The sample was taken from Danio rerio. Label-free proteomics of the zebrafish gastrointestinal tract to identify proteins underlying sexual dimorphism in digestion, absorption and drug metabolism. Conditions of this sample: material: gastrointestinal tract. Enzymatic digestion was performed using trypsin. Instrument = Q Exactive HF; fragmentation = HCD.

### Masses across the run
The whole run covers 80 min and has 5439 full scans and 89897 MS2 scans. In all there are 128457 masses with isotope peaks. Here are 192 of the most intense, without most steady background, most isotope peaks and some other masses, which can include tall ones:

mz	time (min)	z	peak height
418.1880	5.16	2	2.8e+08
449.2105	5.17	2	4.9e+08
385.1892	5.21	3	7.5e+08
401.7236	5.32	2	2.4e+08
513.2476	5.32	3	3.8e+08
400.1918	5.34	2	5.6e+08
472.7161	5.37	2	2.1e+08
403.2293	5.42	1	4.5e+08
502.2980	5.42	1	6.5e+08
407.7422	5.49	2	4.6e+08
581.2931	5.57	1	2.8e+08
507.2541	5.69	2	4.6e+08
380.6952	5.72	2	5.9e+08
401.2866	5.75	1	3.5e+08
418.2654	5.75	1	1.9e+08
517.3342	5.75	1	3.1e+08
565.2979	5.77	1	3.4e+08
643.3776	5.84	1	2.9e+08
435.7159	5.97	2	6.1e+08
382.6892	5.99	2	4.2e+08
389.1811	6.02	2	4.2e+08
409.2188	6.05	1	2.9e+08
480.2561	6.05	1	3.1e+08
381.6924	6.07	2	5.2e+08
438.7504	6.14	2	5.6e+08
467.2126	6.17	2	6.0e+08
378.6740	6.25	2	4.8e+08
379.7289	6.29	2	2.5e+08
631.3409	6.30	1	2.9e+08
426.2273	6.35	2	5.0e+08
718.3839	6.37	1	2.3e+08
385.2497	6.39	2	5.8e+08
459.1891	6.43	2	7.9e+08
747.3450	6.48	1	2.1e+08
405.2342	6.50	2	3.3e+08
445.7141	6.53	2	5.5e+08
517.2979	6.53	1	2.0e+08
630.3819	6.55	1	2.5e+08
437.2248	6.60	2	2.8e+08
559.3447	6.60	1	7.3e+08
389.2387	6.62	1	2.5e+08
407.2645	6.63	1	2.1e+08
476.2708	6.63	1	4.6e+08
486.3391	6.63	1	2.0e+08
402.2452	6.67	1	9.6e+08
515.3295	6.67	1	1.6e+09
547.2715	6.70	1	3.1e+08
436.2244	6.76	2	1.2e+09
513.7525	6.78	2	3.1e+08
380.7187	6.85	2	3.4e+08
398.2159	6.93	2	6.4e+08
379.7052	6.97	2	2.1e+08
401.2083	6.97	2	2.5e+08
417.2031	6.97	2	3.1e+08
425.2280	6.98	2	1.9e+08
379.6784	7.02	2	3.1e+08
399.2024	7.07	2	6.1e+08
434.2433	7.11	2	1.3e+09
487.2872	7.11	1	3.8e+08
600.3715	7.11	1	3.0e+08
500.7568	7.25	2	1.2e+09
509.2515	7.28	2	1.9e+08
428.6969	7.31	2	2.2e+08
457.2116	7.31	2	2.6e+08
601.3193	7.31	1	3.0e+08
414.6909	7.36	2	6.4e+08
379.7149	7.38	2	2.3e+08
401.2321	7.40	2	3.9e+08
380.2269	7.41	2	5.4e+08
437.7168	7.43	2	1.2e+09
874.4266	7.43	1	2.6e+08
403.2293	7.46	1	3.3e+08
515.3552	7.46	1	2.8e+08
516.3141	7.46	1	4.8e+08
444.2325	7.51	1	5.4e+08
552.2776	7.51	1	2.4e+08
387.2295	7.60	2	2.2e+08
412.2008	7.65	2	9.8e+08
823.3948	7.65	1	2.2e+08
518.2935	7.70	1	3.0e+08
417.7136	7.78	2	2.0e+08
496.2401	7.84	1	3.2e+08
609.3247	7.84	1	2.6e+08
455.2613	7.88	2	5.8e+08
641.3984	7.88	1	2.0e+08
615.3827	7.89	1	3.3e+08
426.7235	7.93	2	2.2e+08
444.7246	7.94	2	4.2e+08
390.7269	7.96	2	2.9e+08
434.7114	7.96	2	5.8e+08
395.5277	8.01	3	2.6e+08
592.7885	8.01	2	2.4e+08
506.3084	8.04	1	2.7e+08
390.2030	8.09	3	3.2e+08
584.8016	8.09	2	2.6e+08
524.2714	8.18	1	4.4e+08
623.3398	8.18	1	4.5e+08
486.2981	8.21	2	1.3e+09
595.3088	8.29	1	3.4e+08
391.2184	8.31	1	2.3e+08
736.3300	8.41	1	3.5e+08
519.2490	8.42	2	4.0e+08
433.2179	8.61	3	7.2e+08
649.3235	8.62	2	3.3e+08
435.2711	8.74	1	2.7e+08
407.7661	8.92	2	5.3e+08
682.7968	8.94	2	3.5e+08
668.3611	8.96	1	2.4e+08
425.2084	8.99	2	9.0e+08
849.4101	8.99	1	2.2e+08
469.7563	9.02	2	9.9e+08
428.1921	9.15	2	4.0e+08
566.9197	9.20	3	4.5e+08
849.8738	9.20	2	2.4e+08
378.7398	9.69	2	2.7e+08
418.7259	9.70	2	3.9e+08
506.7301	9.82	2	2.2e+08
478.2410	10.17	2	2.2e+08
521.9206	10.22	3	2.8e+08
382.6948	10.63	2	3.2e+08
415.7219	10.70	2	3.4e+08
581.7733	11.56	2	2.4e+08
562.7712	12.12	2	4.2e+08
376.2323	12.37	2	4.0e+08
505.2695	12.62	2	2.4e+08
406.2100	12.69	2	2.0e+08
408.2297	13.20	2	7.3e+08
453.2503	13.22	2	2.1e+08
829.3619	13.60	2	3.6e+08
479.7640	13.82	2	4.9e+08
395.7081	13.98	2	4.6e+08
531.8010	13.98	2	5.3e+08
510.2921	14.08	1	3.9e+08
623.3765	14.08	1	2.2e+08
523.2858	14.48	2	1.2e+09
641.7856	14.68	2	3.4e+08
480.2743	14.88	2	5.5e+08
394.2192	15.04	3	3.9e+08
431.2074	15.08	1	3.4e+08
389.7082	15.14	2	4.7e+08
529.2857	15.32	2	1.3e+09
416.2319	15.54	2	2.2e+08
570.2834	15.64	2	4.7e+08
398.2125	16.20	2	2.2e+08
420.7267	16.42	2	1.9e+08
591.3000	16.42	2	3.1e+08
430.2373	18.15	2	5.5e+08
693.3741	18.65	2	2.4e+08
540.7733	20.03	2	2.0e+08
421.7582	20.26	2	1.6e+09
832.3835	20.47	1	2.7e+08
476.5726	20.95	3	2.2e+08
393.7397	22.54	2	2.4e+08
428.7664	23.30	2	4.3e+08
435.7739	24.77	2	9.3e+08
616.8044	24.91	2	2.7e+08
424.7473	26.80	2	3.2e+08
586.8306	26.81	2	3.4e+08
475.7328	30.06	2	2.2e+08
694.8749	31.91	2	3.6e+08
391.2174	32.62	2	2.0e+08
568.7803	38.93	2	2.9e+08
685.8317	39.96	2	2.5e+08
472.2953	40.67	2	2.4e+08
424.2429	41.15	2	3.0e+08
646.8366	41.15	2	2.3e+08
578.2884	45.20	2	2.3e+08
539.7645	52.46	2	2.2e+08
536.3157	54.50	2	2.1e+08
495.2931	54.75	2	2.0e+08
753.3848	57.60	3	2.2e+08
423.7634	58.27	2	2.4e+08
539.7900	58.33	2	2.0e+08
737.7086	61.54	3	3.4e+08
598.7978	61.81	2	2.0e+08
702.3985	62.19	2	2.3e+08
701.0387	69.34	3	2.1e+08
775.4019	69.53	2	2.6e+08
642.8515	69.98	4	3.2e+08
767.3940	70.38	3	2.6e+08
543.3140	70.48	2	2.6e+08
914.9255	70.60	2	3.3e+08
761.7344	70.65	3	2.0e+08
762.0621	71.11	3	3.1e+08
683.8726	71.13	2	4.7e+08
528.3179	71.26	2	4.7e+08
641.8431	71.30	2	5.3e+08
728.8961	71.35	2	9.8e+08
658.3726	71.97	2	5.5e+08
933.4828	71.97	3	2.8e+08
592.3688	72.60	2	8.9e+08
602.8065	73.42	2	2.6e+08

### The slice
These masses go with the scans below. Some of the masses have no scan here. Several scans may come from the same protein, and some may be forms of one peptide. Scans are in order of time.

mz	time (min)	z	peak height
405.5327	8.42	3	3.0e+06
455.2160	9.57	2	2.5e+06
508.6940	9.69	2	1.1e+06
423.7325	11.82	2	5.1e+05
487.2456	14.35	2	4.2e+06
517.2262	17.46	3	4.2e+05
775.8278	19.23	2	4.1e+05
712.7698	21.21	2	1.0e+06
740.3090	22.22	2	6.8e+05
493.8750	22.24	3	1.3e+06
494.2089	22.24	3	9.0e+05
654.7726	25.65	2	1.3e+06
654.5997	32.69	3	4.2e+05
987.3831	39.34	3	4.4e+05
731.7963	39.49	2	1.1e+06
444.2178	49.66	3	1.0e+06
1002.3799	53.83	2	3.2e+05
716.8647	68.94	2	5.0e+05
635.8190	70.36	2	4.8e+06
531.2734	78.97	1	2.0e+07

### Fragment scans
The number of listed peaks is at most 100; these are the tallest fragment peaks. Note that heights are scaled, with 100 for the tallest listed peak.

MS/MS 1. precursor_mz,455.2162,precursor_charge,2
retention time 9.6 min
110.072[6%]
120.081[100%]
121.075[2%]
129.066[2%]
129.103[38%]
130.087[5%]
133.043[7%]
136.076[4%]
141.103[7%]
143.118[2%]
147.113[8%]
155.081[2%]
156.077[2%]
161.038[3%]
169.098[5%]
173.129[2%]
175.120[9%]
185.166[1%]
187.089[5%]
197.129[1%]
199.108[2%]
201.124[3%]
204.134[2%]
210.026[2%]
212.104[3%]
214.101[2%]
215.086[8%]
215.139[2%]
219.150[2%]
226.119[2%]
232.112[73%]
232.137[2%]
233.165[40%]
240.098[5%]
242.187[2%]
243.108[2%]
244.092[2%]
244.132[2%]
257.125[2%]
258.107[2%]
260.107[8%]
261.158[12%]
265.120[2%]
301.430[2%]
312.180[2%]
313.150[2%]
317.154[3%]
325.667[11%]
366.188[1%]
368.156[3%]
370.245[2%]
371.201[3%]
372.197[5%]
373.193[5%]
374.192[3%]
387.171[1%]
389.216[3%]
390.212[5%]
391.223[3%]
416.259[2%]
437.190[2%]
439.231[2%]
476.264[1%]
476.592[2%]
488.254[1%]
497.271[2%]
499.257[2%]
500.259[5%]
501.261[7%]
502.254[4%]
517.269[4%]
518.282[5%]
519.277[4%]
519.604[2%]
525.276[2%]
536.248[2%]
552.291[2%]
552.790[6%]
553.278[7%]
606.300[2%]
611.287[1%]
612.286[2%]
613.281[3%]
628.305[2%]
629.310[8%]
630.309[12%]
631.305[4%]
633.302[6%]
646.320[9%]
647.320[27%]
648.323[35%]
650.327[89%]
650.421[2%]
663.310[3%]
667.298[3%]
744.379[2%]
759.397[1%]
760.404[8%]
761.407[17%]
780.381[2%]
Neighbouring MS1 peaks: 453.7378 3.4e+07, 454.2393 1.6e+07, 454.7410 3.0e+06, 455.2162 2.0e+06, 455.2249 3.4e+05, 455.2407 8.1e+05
Putative IDs:
- C(cam)VPNTYR (0.80)
Assignments: 133.043 a1+; 136.076 Y immonium; 175.120 y1+; 232.112 a2+; 260.107 b2+; 313.150 internal PNT; 317.154 y5-NH3++; 325.667 y5++; 439.231 y3+; 536.248 y4-NH3+; 553.278 y4+; 633.302 y5-NH3+; 650.327 y5+

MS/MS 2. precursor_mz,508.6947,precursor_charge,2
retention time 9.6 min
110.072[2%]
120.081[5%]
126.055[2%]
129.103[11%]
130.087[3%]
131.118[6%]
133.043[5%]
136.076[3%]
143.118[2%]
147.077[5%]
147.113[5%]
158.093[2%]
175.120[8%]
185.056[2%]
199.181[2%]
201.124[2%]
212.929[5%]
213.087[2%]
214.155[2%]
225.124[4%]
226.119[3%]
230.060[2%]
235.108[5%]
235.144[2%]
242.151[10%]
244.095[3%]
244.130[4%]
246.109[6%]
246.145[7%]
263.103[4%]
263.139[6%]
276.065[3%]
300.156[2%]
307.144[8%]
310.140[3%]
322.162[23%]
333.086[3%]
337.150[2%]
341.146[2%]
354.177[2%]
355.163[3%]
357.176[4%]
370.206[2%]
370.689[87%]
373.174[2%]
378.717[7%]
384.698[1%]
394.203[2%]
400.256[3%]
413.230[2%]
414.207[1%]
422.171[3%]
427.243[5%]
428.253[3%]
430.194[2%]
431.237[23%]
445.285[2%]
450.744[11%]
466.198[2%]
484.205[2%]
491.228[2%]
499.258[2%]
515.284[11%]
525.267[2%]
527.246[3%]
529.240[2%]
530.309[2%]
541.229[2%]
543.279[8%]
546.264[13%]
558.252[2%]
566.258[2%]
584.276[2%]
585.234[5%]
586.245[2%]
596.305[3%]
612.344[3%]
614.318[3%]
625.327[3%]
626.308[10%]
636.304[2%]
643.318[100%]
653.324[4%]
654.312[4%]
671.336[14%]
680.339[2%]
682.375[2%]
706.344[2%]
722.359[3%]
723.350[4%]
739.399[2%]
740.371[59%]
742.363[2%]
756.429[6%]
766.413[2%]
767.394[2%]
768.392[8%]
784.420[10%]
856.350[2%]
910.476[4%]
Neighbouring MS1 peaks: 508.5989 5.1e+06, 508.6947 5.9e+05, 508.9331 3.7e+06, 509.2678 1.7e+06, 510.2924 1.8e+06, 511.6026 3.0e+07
Putative IDs:
- C(cam)DGVYDC(cam)K (0.90)
Assignments: 129.103 y1-H2O+; 130.087 y1-NH3+; 133.043 a1+; 136.076 Y immonium; 147.113 y1+; 276.065 b2+; 307.144 y2+; 333.086 b3+; 422.171 y3+; 585.234 y4+; 856.350 y7+

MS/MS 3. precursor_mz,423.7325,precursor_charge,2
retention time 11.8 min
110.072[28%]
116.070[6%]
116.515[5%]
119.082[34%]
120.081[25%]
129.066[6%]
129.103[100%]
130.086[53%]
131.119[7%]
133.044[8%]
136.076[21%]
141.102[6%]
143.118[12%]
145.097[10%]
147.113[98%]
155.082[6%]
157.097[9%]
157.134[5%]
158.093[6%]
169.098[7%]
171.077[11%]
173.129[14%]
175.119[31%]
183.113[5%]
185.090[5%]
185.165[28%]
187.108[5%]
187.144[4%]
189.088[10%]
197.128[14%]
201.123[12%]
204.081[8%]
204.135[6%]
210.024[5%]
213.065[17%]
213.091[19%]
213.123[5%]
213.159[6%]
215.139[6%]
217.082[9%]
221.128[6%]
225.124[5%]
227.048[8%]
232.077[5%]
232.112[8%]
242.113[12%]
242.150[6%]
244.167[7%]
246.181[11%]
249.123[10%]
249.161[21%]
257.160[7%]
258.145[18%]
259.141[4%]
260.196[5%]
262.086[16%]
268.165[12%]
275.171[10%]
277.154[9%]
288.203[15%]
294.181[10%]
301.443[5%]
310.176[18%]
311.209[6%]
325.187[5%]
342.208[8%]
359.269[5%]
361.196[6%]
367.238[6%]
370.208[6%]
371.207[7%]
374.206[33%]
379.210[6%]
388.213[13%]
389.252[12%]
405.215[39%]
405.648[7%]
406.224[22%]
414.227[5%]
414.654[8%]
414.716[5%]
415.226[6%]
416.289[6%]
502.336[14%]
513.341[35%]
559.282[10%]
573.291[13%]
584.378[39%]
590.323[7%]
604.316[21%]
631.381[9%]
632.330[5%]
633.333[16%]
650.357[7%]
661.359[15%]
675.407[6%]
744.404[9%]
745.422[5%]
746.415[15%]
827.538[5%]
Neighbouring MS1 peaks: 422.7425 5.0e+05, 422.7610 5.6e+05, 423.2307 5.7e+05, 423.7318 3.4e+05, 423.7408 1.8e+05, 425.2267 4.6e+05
Putative IDs:
- TC(cam)APGLVK picked at isotope +1 (0.99)
Assignments: 129.103 y1-H2O+; 130.086 y1-NH3+; 133.044 C(cam) immonium; 147.113 y1+; 246.181 y2+; 262.086 b2+; 268.165 internal PGL; 359.269 y3+; 367.238 internal PGLV; 414.227 p-H2O++; 414.716 p-NH3++; 416.289 y4+; 513.341 y5+; 584.378 y6+; 744.404 y7+

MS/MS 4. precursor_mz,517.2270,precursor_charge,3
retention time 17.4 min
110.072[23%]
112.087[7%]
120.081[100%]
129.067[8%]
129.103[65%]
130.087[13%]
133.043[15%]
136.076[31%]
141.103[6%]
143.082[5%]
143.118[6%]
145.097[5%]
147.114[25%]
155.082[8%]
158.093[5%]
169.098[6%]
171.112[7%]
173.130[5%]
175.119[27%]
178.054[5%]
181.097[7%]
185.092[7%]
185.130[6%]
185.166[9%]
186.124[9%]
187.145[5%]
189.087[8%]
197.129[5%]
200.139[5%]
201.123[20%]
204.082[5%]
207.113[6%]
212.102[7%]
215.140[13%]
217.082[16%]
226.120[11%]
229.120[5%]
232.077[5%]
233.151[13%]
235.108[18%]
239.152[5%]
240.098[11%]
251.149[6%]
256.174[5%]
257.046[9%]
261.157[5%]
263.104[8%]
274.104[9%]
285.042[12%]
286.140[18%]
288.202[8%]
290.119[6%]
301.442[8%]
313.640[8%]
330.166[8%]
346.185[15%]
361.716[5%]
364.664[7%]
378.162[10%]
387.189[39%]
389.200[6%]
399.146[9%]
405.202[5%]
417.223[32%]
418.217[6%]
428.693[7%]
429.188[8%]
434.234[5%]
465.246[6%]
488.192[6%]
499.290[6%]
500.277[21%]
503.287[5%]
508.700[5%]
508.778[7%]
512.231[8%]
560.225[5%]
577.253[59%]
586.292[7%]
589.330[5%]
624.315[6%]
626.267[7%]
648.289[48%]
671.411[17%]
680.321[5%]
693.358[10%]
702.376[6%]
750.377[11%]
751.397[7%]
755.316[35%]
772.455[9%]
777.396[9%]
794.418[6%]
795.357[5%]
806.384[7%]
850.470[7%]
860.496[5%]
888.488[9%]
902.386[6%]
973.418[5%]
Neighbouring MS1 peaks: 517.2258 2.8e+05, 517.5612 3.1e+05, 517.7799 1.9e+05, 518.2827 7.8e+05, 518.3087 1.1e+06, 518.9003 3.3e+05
Putative IDs:
- TC(cam)HLNEFAC(cam)ANGR (0.99)
Assignments: 110.072 H immonium; 112.087 R-NH3 immonium; 120.081 F immonium; 133.043 C(cam) immonium; 158.093 y1-NH3+; 175.119 y1+; 313.640 b5++; 346.185 y3+; 378.162 b6++; 399.146 b3+; 417.223 y4+; 512.231 b4+; 560.225 y5-NH3+; 577.253 y5+; 626.267 b5+; 648.289 y6+; 755.316 b6+; 795.357 y7+; 902.386 b7+; 973.418 b8+

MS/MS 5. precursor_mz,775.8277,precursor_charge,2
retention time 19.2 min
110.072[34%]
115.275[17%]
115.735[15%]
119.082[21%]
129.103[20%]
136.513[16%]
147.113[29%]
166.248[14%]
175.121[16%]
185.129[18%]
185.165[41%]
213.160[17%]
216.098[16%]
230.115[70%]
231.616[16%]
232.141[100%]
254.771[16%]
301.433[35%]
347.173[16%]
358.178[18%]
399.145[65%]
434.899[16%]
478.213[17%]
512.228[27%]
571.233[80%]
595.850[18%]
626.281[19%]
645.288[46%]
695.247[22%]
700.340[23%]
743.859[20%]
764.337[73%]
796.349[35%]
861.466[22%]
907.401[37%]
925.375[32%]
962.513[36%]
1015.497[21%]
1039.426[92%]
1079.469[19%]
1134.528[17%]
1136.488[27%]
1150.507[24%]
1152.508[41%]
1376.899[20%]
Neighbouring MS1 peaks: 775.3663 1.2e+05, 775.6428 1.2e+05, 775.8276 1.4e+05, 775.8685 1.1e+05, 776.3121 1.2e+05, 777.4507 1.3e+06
Relative to scan 4, the neutral mass is about 0.98 Da heavier. Shared peaks include that scan's b3+, b4+, b5+ and y1+. Moved by the same mass: scan 4's y3+ to 347.173, y7+ to 796.349.
Putative IDs:
- TC(cam)HLNEFAC(cam)AN(deam)GR (0.98)
Assignments: 110.072 H immonium; 175.121 y1+; 232.141 y2+; 347.173 y3+; 399.145 b3+; 478.213 b8-H2O++; 512.228 b4+; 626.281 b5+; 645.288 y11++; 796.349 y7+; 925.375 y8+; 1039.426 y9+; 1152.508 y10+

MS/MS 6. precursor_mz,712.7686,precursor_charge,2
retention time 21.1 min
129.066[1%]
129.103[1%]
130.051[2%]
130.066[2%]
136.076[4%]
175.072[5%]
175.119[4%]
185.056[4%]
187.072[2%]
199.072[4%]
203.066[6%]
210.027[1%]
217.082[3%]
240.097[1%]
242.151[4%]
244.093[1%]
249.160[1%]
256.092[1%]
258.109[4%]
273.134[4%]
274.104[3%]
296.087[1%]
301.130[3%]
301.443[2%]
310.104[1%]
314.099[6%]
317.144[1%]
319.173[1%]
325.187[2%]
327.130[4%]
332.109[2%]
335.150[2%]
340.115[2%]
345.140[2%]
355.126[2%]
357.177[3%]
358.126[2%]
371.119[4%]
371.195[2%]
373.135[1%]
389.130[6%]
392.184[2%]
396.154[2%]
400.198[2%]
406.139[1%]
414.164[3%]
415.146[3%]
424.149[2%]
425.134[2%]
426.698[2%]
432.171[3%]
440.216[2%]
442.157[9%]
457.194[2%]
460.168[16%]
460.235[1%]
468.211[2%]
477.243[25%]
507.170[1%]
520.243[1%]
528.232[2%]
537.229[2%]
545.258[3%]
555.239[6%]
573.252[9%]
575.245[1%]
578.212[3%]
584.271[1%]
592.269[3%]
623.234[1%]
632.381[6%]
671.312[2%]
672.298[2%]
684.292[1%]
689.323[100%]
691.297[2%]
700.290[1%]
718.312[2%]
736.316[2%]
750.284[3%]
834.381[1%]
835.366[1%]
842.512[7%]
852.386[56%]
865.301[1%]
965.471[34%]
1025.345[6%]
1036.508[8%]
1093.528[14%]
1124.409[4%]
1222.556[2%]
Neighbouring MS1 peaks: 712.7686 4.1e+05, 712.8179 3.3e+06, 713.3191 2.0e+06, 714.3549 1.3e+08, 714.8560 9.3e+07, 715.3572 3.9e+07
Putative IDs:
- NWVC(cam)DGENDC(cam)R (0.90)
Assignments: 175.119 y1+; 273.134 a2+; 301.130 b2+; 335.150 y2+; 400.198 b3+; 432.171 y3-H2O+; 750.284 y6+; 1025.345 y8+; 1124.409 y9+

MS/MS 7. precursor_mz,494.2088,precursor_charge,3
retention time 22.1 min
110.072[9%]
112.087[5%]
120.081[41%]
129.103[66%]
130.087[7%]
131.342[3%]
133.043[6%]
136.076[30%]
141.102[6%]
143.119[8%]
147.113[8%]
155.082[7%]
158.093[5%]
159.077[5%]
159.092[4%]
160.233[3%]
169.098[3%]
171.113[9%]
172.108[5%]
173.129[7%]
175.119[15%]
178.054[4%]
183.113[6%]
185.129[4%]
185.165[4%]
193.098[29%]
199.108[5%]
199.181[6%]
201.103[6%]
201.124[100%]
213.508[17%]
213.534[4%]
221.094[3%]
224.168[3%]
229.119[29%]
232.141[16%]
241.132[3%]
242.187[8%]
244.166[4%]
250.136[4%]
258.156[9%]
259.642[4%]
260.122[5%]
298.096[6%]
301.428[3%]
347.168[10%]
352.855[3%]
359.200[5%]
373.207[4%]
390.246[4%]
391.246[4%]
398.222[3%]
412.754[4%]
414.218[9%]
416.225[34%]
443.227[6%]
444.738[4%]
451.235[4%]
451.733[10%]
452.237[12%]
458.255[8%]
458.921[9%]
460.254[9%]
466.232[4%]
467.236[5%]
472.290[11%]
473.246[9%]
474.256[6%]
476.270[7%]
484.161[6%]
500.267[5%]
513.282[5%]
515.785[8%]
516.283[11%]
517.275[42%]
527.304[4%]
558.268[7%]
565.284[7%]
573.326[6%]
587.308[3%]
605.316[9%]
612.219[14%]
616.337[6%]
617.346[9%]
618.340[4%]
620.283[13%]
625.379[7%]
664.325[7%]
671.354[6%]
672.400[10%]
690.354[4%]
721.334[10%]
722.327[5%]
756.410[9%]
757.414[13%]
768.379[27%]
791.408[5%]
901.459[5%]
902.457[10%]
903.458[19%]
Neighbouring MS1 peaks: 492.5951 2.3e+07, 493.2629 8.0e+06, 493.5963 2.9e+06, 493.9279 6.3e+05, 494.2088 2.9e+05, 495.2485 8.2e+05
Putative IDs:
- C(cam)HADQFTC(cam)LDGR picked at isotope +1 (0.98)
Assignments: 110.072 H immonium; 112.087 R-NH3 immonium; 120.081 F immonium; 133.043 a1+; 158.093 y1-NH3+; 175.119 y1+; 232.141 y2+; 298.096 b2+; 347.168 y3+; 443.227 y4-NH3+; 460.254 y4+; 484.161 b4+; 612.219 b5+; 620.283 y5+; 721.334 y6+

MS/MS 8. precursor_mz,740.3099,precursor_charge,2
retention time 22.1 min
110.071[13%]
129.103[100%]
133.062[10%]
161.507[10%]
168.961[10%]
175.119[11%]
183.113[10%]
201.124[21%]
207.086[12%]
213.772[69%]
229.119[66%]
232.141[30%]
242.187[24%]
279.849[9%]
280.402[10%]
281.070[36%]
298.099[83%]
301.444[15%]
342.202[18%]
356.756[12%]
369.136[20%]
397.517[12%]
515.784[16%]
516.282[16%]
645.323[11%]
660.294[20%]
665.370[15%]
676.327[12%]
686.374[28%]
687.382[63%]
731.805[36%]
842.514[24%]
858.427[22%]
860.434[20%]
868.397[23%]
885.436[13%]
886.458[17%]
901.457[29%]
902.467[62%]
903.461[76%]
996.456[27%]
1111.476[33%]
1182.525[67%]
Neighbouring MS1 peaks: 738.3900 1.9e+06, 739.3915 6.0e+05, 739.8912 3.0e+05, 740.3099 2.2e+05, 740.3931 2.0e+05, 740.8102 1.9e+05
Putative IDs:
- C(cam)HADQFTC(cam)LDGR (0.99)
Assignments: 110.071 H immonium; 175.119 y1+; 232.141 y2+; 298.099 b2+; 369.136 b3+; 660.294 y11++; 868.397 y7+; 996.456 y8+; 1111.476 y9+; 1182.525 y10+

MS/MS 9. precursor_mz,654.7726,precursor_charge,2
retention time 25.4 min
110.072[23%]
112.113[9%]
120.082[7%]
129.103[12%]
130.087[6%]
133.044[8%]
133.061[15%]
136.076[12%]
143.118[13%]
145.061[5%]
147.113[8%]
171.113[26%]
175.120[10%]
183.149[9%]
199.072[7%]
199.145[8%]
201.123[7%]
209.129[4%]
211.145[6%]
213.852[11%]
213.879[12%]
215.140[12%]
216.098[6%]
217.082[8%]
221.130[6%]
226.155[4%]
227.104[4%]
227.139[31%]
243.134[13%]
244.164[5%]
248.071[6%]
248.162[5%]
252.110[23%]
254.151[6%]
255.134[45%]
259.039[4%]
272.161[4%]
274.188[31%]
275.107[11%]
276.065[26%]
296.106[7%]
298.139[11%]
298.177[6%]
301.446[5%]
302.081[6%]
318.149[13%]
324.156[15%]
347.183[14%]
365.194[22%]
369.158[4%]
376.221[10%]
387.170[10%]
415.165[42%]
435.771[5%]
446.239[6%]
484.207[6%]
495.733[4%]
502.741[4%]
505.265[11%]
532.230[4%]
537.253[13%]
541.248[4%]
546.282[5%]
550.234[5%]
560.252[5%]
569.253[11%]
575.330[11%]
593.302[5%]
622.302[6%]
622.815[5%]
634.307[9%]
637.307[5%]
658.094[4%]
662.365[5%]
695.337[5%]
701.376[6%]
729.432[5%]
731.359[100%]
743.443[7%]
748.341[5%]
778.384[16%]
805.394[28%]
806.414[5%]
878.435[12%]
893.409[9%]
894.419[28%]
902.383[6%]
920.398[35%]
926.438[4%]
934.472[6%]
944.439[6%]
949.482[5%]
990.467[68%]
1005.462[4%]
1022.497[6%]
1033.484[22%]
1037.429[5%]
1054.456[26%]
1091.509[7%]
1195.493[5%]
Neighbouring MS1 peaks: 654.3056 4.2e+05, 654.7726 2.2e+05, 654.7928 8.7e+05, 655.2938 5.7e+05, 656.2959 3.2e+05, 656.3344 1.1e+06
Putative IDs:
- DC(cam)LDGSDELER (0.90)
Assignments: 133.044 C(cam) immonium; 175.120 y1+; 248.071 a2+; 276.065 b2+; 546.282 y4+; 748.341 y6+; 902.383 y8-H2O+; 920.398 y8+; 1033.484 y9+

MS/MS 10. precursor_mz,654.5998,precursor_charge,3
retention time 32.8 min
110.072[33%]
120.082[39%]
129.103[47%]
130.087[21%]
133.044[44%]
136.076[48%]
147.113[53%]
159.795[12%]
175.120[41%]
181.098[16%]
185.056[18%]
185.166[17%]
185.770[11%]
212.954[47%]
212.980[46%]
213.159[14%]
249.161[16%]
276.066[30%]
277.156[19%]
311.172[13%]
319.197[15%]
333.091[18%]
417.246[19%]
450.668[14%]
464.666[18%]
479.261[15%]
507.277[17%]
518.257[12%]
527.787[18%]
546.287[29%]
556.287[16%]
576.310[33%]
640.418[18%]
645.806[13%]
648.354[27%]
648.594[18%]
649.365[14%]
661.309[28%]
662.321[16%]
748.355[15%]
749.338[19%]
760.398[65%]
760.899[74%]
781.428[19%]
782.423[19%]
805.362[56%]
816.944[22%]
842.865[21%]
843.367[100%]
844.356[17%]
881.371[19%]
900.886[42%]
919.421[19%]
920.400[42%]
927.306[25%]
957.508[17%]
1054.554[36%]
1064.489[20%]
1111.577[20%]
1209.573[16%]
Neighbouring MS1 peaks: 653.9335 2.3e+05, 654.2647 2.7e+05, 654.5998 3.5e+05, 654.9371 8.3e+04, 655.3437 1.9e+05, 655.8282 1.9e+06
Putative IDs:
- C(cam)DGYRDC(cam)LDGSDELER picked at isotope +2 (0.99)
Assignments: 133.044 a1+; 136.076 Y immonium; 175.120 y1+; 276.066 b2+; 333.091 b3+; 417.246 y3+; 546.287 y4+; 661.309 y5+; 748.355 y6+; 805.362 y7+; 842.865 y14++; 843.367 y14++ iso1; 920.400 y8+; 927.306 b7+

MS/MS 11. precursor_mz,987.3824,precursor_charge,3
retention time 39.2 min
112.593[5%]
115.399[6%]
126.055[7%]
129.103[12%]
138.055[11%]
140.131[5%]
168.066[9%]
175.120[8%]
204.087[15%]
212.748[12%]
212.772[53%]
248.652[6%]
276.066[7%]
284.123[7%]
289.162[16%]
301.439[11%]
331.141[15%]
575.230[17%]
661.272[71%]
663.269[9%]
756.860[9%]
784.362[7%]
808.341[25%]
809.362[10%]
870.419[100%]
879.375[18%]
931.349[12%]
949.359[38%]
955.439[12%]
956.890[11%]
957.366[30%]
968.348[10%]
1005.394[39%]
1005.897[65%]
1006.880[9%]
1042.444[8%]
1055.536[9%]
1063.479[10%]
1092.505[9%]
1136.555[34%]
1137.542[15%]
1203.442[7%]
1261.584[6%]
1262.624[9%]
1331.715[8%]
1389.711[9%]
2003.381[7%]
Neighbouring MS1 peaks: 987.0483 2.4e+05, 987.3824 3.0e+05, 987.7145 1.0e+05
Putative IDs:
- DC(cam)VKDDSEPPPDDNC(cam)GDYAFPC(cam)DGGR picked at isotope +2 (0.85)
Assignments: 175.120 y1+; 276.066 b2+; 289.162 y3+; 331.141 y6++; 661.272 y6+; 808.341 y7+; 879.375 y8+; 931.349 b8-H2O+; 949.359 b8+; 1005.394 y18++; 1005.897 y18++ iso1; 1042.444 y9+

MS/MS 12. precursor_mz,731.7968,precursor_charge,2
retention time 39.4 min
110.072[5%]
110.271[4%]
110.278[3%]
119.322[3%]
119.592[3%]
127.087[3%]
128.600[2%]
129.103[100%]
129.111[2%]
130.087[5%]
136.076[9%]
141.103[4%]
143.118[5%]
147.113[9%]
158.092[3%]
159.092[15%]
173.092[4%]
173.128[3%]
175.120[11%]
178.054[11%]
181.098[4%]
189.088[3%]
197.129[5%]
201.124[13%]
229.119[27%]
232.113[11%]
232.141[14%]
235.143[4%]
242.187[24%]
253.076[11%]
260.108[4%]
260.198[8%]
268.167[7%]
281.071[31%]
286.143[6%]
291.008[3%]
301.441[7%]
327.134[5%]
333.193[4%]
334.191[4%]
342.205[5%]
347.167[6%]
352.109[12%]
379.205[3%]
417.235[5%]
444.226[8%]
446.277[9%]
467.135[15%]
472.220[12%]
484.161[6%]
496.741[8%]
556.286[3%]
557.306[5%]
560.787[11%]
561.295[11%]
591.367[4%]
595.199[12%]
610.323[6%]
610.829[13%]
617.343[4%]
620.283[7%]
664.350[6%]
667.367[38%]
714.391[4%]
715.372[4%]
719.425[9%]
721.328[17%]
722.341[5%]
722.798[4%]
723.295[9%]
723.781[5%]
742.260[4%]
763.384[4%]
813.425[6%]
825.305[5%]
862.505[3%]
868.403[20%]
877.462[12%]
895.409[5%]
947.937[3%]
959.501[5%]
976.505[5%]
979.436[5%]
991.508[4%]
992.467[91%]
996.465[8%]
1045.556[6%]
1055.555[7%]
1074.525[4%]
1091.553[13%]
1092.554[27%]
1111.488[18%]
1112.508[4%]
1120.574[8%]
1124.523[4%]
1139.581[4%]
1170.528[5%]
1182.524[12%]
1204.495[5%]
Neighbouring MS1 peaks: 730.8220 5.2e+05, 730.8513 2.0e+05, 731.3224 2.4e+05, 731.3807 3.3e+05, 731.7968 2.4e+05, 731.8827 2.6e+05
Compared with scan 8, the neutral mass is about 17.03 Da lighter. Recurring here: scan 8's y1+, y2+, y7+, y8+, y9+ and y10+. Shifted by that mass: scan 8's b2+ to 281.071, b3+ to 352.109.
Putative IDs:
- C(pyrocam)HADQFTC(cam)LDGR (0.75)
Assignments: 110.072 H immonium; 158.092 y1-NH3+; 175.120 y1+; 232.141 y2+; 253.076 a2+; 281.071 b2+; 286.143 internal LDG; 347.167 y3+; 352.109 b3+; 467.135 b4+; 595.199 b5+; 620.283 y5+; 721.328 y6+; 722.798 p-H2O++; 742.260 b6+; 825.305 b7-H2O+; 868.403 y7+; 979.436 y8-NH3+; 996.465 y8+; 1111.488 y9+; 1182.524 y10+

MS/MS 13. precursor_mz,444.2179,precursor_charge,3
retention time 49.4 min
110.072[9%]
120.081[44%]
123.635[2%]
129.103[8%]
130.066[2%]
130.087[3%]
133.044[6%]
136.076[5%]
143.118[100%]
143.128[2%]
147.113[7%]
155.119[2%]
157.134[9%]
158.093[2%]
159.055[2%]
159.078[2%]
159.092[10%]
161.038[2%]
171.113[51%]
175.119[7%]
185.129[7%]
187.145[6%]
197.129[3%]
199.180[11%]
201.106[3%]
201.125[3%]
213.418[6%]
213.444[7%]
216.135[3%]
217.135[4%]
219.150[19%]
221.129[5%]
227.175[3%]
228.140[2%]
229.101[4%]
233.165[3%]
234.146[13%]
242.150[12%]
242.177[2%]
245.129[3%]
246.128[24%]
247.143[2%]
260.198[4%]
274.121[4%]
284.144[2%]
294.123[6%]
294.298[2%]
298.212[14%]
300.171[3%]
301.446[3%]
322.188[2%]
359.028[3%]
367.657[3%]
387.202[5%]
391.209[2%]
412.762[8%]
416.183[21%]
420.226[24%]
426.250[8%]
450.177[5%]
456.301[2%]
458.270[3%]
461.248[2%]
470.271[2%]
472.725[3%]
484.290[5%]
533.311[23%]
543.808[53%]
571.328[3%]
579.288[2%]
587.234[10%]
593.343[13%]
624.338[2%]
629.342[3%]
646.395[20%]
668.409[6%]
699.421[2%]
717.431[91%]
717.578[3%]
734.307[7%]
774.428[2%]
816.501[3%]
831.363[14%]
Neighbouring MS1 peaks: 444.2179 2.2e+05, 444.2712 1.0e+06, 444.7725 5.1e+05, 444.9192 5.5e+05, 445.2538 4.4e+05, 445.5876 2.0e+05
Putative IDs:
- C(cam)ILLPFHC(cam)DR (0.99)
Assignments: 110.072 H immonium; 120.081 F immonium; 133.044 a1+; 158.093 y1-NH3+; 175.119 y1+; 246.128 a2+; 274.121 b2+; 294.123 y4++; 367.657 y5++; 387.202 b3+; 416.183 y6++; 450.177 y3+; 472.725 y7++; 587.234 y4+; 734.307 y5+; 831.363 y6+

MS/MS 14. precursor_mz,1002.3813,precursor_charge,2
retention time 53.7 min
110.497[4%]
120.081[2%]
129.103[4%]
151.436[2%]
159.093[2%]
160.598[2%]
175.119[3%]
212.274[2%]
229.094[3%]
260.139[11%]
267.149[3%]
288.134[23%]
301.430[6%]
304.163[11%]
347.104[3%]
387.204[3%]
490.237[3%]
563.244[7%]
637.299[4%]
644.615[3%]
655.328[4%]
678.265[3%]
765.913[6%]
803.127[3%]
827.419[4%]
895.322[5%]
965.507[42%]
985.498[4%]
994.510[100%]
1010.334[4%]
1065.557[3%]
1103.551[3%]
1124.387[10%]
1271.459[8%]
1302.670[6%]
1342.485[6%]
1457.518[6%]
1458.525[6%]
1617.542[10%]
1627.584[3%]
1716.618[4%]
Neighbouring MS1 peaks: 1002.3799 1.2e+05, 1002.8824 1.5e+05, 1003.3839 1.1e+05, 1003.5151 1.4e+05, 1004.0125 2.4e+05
Putative IDs:
- TWVC(cam)DAFNDC(cam)GDGSDER (0.99)
Assignments: 120.081 F immonium; 159.093 W immonium; 175.119 y1+; 260.139 a2+; 288.134 b2+; 304.163 y2+; 347.104 internal C(cam)DA; 387.204 b3+; 563.244 y5+; 678.265 y6+; 895.322 y8+; 1010.334 y9+; 1124.387 y10+; 1271.459 y11+; 1342.485 y12+; 1457.518 y13+; 1458.525 y13+ iso1; 1617.542 y14+; 1716.618 y15+

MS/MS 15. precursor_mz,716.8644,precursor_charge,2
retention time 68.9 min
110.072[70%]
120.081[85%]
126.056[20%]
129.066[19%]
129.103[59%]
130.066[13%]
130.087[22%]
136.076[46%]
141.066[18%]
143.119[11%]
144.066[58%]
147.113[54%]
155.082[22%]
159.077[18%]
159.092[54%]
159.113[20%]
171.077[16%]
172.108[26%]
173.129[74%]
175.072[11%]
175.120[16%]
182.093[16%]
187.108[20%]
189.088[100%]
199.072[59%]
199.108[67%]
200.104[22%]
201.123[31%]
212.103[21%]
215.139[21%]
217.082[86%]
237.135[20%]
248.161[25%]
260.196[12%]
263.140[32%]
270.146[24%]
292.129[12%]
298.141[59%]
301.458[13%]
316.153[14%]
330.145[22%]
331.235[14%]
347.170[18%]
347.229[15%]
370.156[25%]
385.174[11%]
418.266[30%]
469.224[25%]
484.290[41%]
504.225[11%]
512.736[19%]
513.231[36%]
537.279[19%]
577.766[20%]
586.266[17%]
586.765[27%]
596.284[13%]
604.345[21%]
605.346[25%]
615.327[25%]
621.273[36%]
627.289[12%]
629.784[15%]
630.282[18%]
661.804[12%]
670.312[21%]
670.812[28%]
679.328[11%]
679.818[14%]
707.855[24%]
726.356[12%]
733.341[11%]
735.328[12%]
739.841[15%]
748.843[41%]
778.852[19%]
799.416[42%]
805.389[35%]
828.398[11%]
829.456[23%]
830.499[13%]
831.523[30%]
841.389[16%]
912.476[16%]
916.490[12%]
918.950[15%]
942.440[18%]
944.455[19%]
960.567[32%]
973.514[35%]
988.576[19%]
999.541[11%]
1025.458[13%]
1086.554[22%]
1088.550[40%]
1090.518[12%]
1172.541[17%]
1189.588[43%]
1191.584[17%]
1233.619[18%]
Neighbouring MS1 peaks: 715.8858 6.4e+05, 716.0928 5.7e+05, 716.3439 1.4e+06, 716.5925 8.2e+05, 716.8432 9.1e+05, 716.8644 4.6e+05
Putative IDs:
- QAFSSIGQITHPF (0.65)
Assignments: 110.072 H immonium; 120.081 F immonium; 172.108 a2+; 182.093 b2-H2O+; 200.104 b2+; 263.140 y2+; 330.145 b3-NH3+; 347.170 b3+; 707.855 p-H2O++; 799.416 y7+; 912.476 y8+; 999.541 y9+; 1086.554 y10+; 1233.619 y11+

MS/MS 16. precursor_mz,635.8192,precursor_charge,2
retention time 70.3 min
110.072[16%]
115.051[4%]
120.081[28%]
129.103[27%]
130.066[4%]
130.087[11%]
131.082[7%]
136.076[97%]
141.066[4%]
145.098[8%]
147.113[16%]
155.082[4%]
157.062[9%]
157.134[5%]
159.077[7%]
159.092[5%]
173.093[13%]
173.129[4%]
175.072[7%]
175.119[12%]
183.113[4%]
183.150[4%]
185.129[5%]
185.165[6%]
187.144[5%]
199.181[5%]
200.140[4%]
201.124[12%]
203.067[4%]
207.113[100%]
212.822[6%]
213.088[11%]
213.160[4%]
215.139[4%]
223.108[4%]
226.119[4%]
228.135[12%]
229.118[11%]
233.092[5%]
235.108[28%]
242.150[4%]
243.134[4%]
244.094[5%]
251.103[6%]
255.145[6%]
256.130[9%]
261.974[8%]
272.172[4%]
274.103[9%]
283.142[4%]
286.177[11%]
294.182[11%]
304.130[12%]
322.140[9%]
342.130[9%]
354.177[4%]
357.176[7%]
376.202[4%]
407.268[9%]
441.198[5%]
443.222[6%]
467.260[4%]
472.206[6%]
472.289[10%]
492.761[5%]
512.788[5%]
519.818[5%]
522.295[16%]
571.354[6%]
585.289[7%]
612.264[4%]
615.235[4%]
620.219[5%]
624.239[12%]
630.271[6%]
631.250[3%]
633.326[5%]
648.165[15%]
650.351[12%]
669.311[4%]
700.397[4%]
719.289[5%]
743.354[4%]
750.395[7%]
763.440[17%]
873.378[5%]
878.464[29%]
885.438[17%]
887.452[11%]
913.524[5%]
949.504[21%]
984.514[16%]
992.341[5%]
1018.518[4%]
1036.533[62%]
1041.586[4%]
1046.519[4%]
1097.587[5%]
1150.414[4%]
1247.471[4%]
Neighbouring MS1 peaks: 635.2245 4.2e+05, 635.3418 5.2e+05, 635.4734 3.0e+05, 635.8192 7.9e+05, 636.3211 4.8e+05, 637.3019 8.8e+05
Putative IDs:
- AYSADLQDLFK (0.99)
Assignments: 120.081 F immonium; 129.103 y1-H2O+; 130.087 y1-NH3+; 131.082 internal SA-CO; 136.076 Y immonium; 141.066 internal SA-H2O; 147.113 y1+; 159.077 internal SA; 201.124 internal DL-CO; 207.113 a2+; 223.108 internal YS-CO; 229.118 internal DL; 233.092 internal YS-H2O; 235.108 b2+; 242.150 internal LQ; 244.094 internal QD; 251.103 internal YS; 274.103 internal SAD; 294.182 y2+; 304.130 b3-H2O+; 322.140 b3+; 357.176 internal DLQ; 407.268 y3+; 472.206 internal DLQD; 522.295 y4+; 633.326 y5-NH3+; 650.351 y5+; 763.440 y6+; 878.464 y7+; 949.504 y8+; 1018.518 y9-H2O+; 1036.533 y9+
Looks chimeric with: TAIVHLFEWR (2+, m/z 636.35): 173.093 b2+; 175.119 y1+; 286.177 b3+; 750.395 y5+; 887.452 y6+; 1097.587 b9+

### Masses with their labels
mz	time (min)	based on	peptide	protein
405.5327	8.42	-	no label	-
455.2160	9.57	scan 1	C(cam)VPNTYR (uncertain)	lrp2b, if the peptide is right
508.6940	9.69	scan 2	C(cam)DGVYDC(cam)K	lrp2b
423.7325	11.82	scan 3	TC(cam)APGLVK picked at isotope +1	lrp2b
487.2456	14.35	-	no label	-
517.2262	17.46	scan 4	TC(cam)HLNEFAC(cam)ANGR	lrp2b
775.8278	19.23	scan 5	TC(cam)HLNEFAC(cam)AN(deam)GR	lrp2b
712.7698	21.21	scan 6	NWVC(cam)DGENDC(cam)R	lrp2b
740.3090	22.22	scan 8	C(cam)HADQFTC(cam)LDGR	lrp2b
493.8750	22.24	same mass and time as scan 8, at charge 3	C(cam)HADQFTC(cam)LDGR	lrp2b
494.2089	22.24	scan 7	C(cam)HADQFTC(cam)LDGR picked at isotope +1	lrp2b
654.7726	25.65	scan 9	DC(cam)LDGSDELER	lrp2b
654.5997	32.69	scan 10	C(cam)DGYRDC(cam)LDGSDELER picked at isotope +2	lrp2b
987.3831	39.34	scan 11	DC(cam)VKDDSEPPPDDNC(cam)GDYAFPC(cam)DGGR picked at isotope +2	lrp2b
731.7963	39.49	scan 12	C(pyrocam)HADQFTC(cam)LDGR (uncertain)	lrp2b, if the peptide is right
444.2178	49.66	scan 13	C(cam)ILLPFHC(cam)DR	lrp2b
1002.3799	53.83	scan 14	TWVC(cam)DAFNDC(cam)GDGSDER	lrp2b
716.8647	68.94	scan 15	QAFSSIGQITHPF (uncertain)	lrp2b, if the peptide is right
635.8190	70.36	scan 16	AYSADLQDLFK	lrp2b
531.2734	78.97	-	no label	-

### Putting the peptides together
- Scans 2, 3, 4, 5, 6, 7, 8, 9, 10, 11, 13, 14 and 16: 11 peptides of Low-density lipoprotein receptor-related protein 2 (lrp2b, A0A8M9Q8X3). These scans cover residues 957-967, 1006-1031, 1119-1135, 1202-1209, 1282-1292, 2693-2704, 2712-2727, 2814-2821 and 2985-3007 of its 4602 residues. Scans 1, 12 and 15 may belong here too.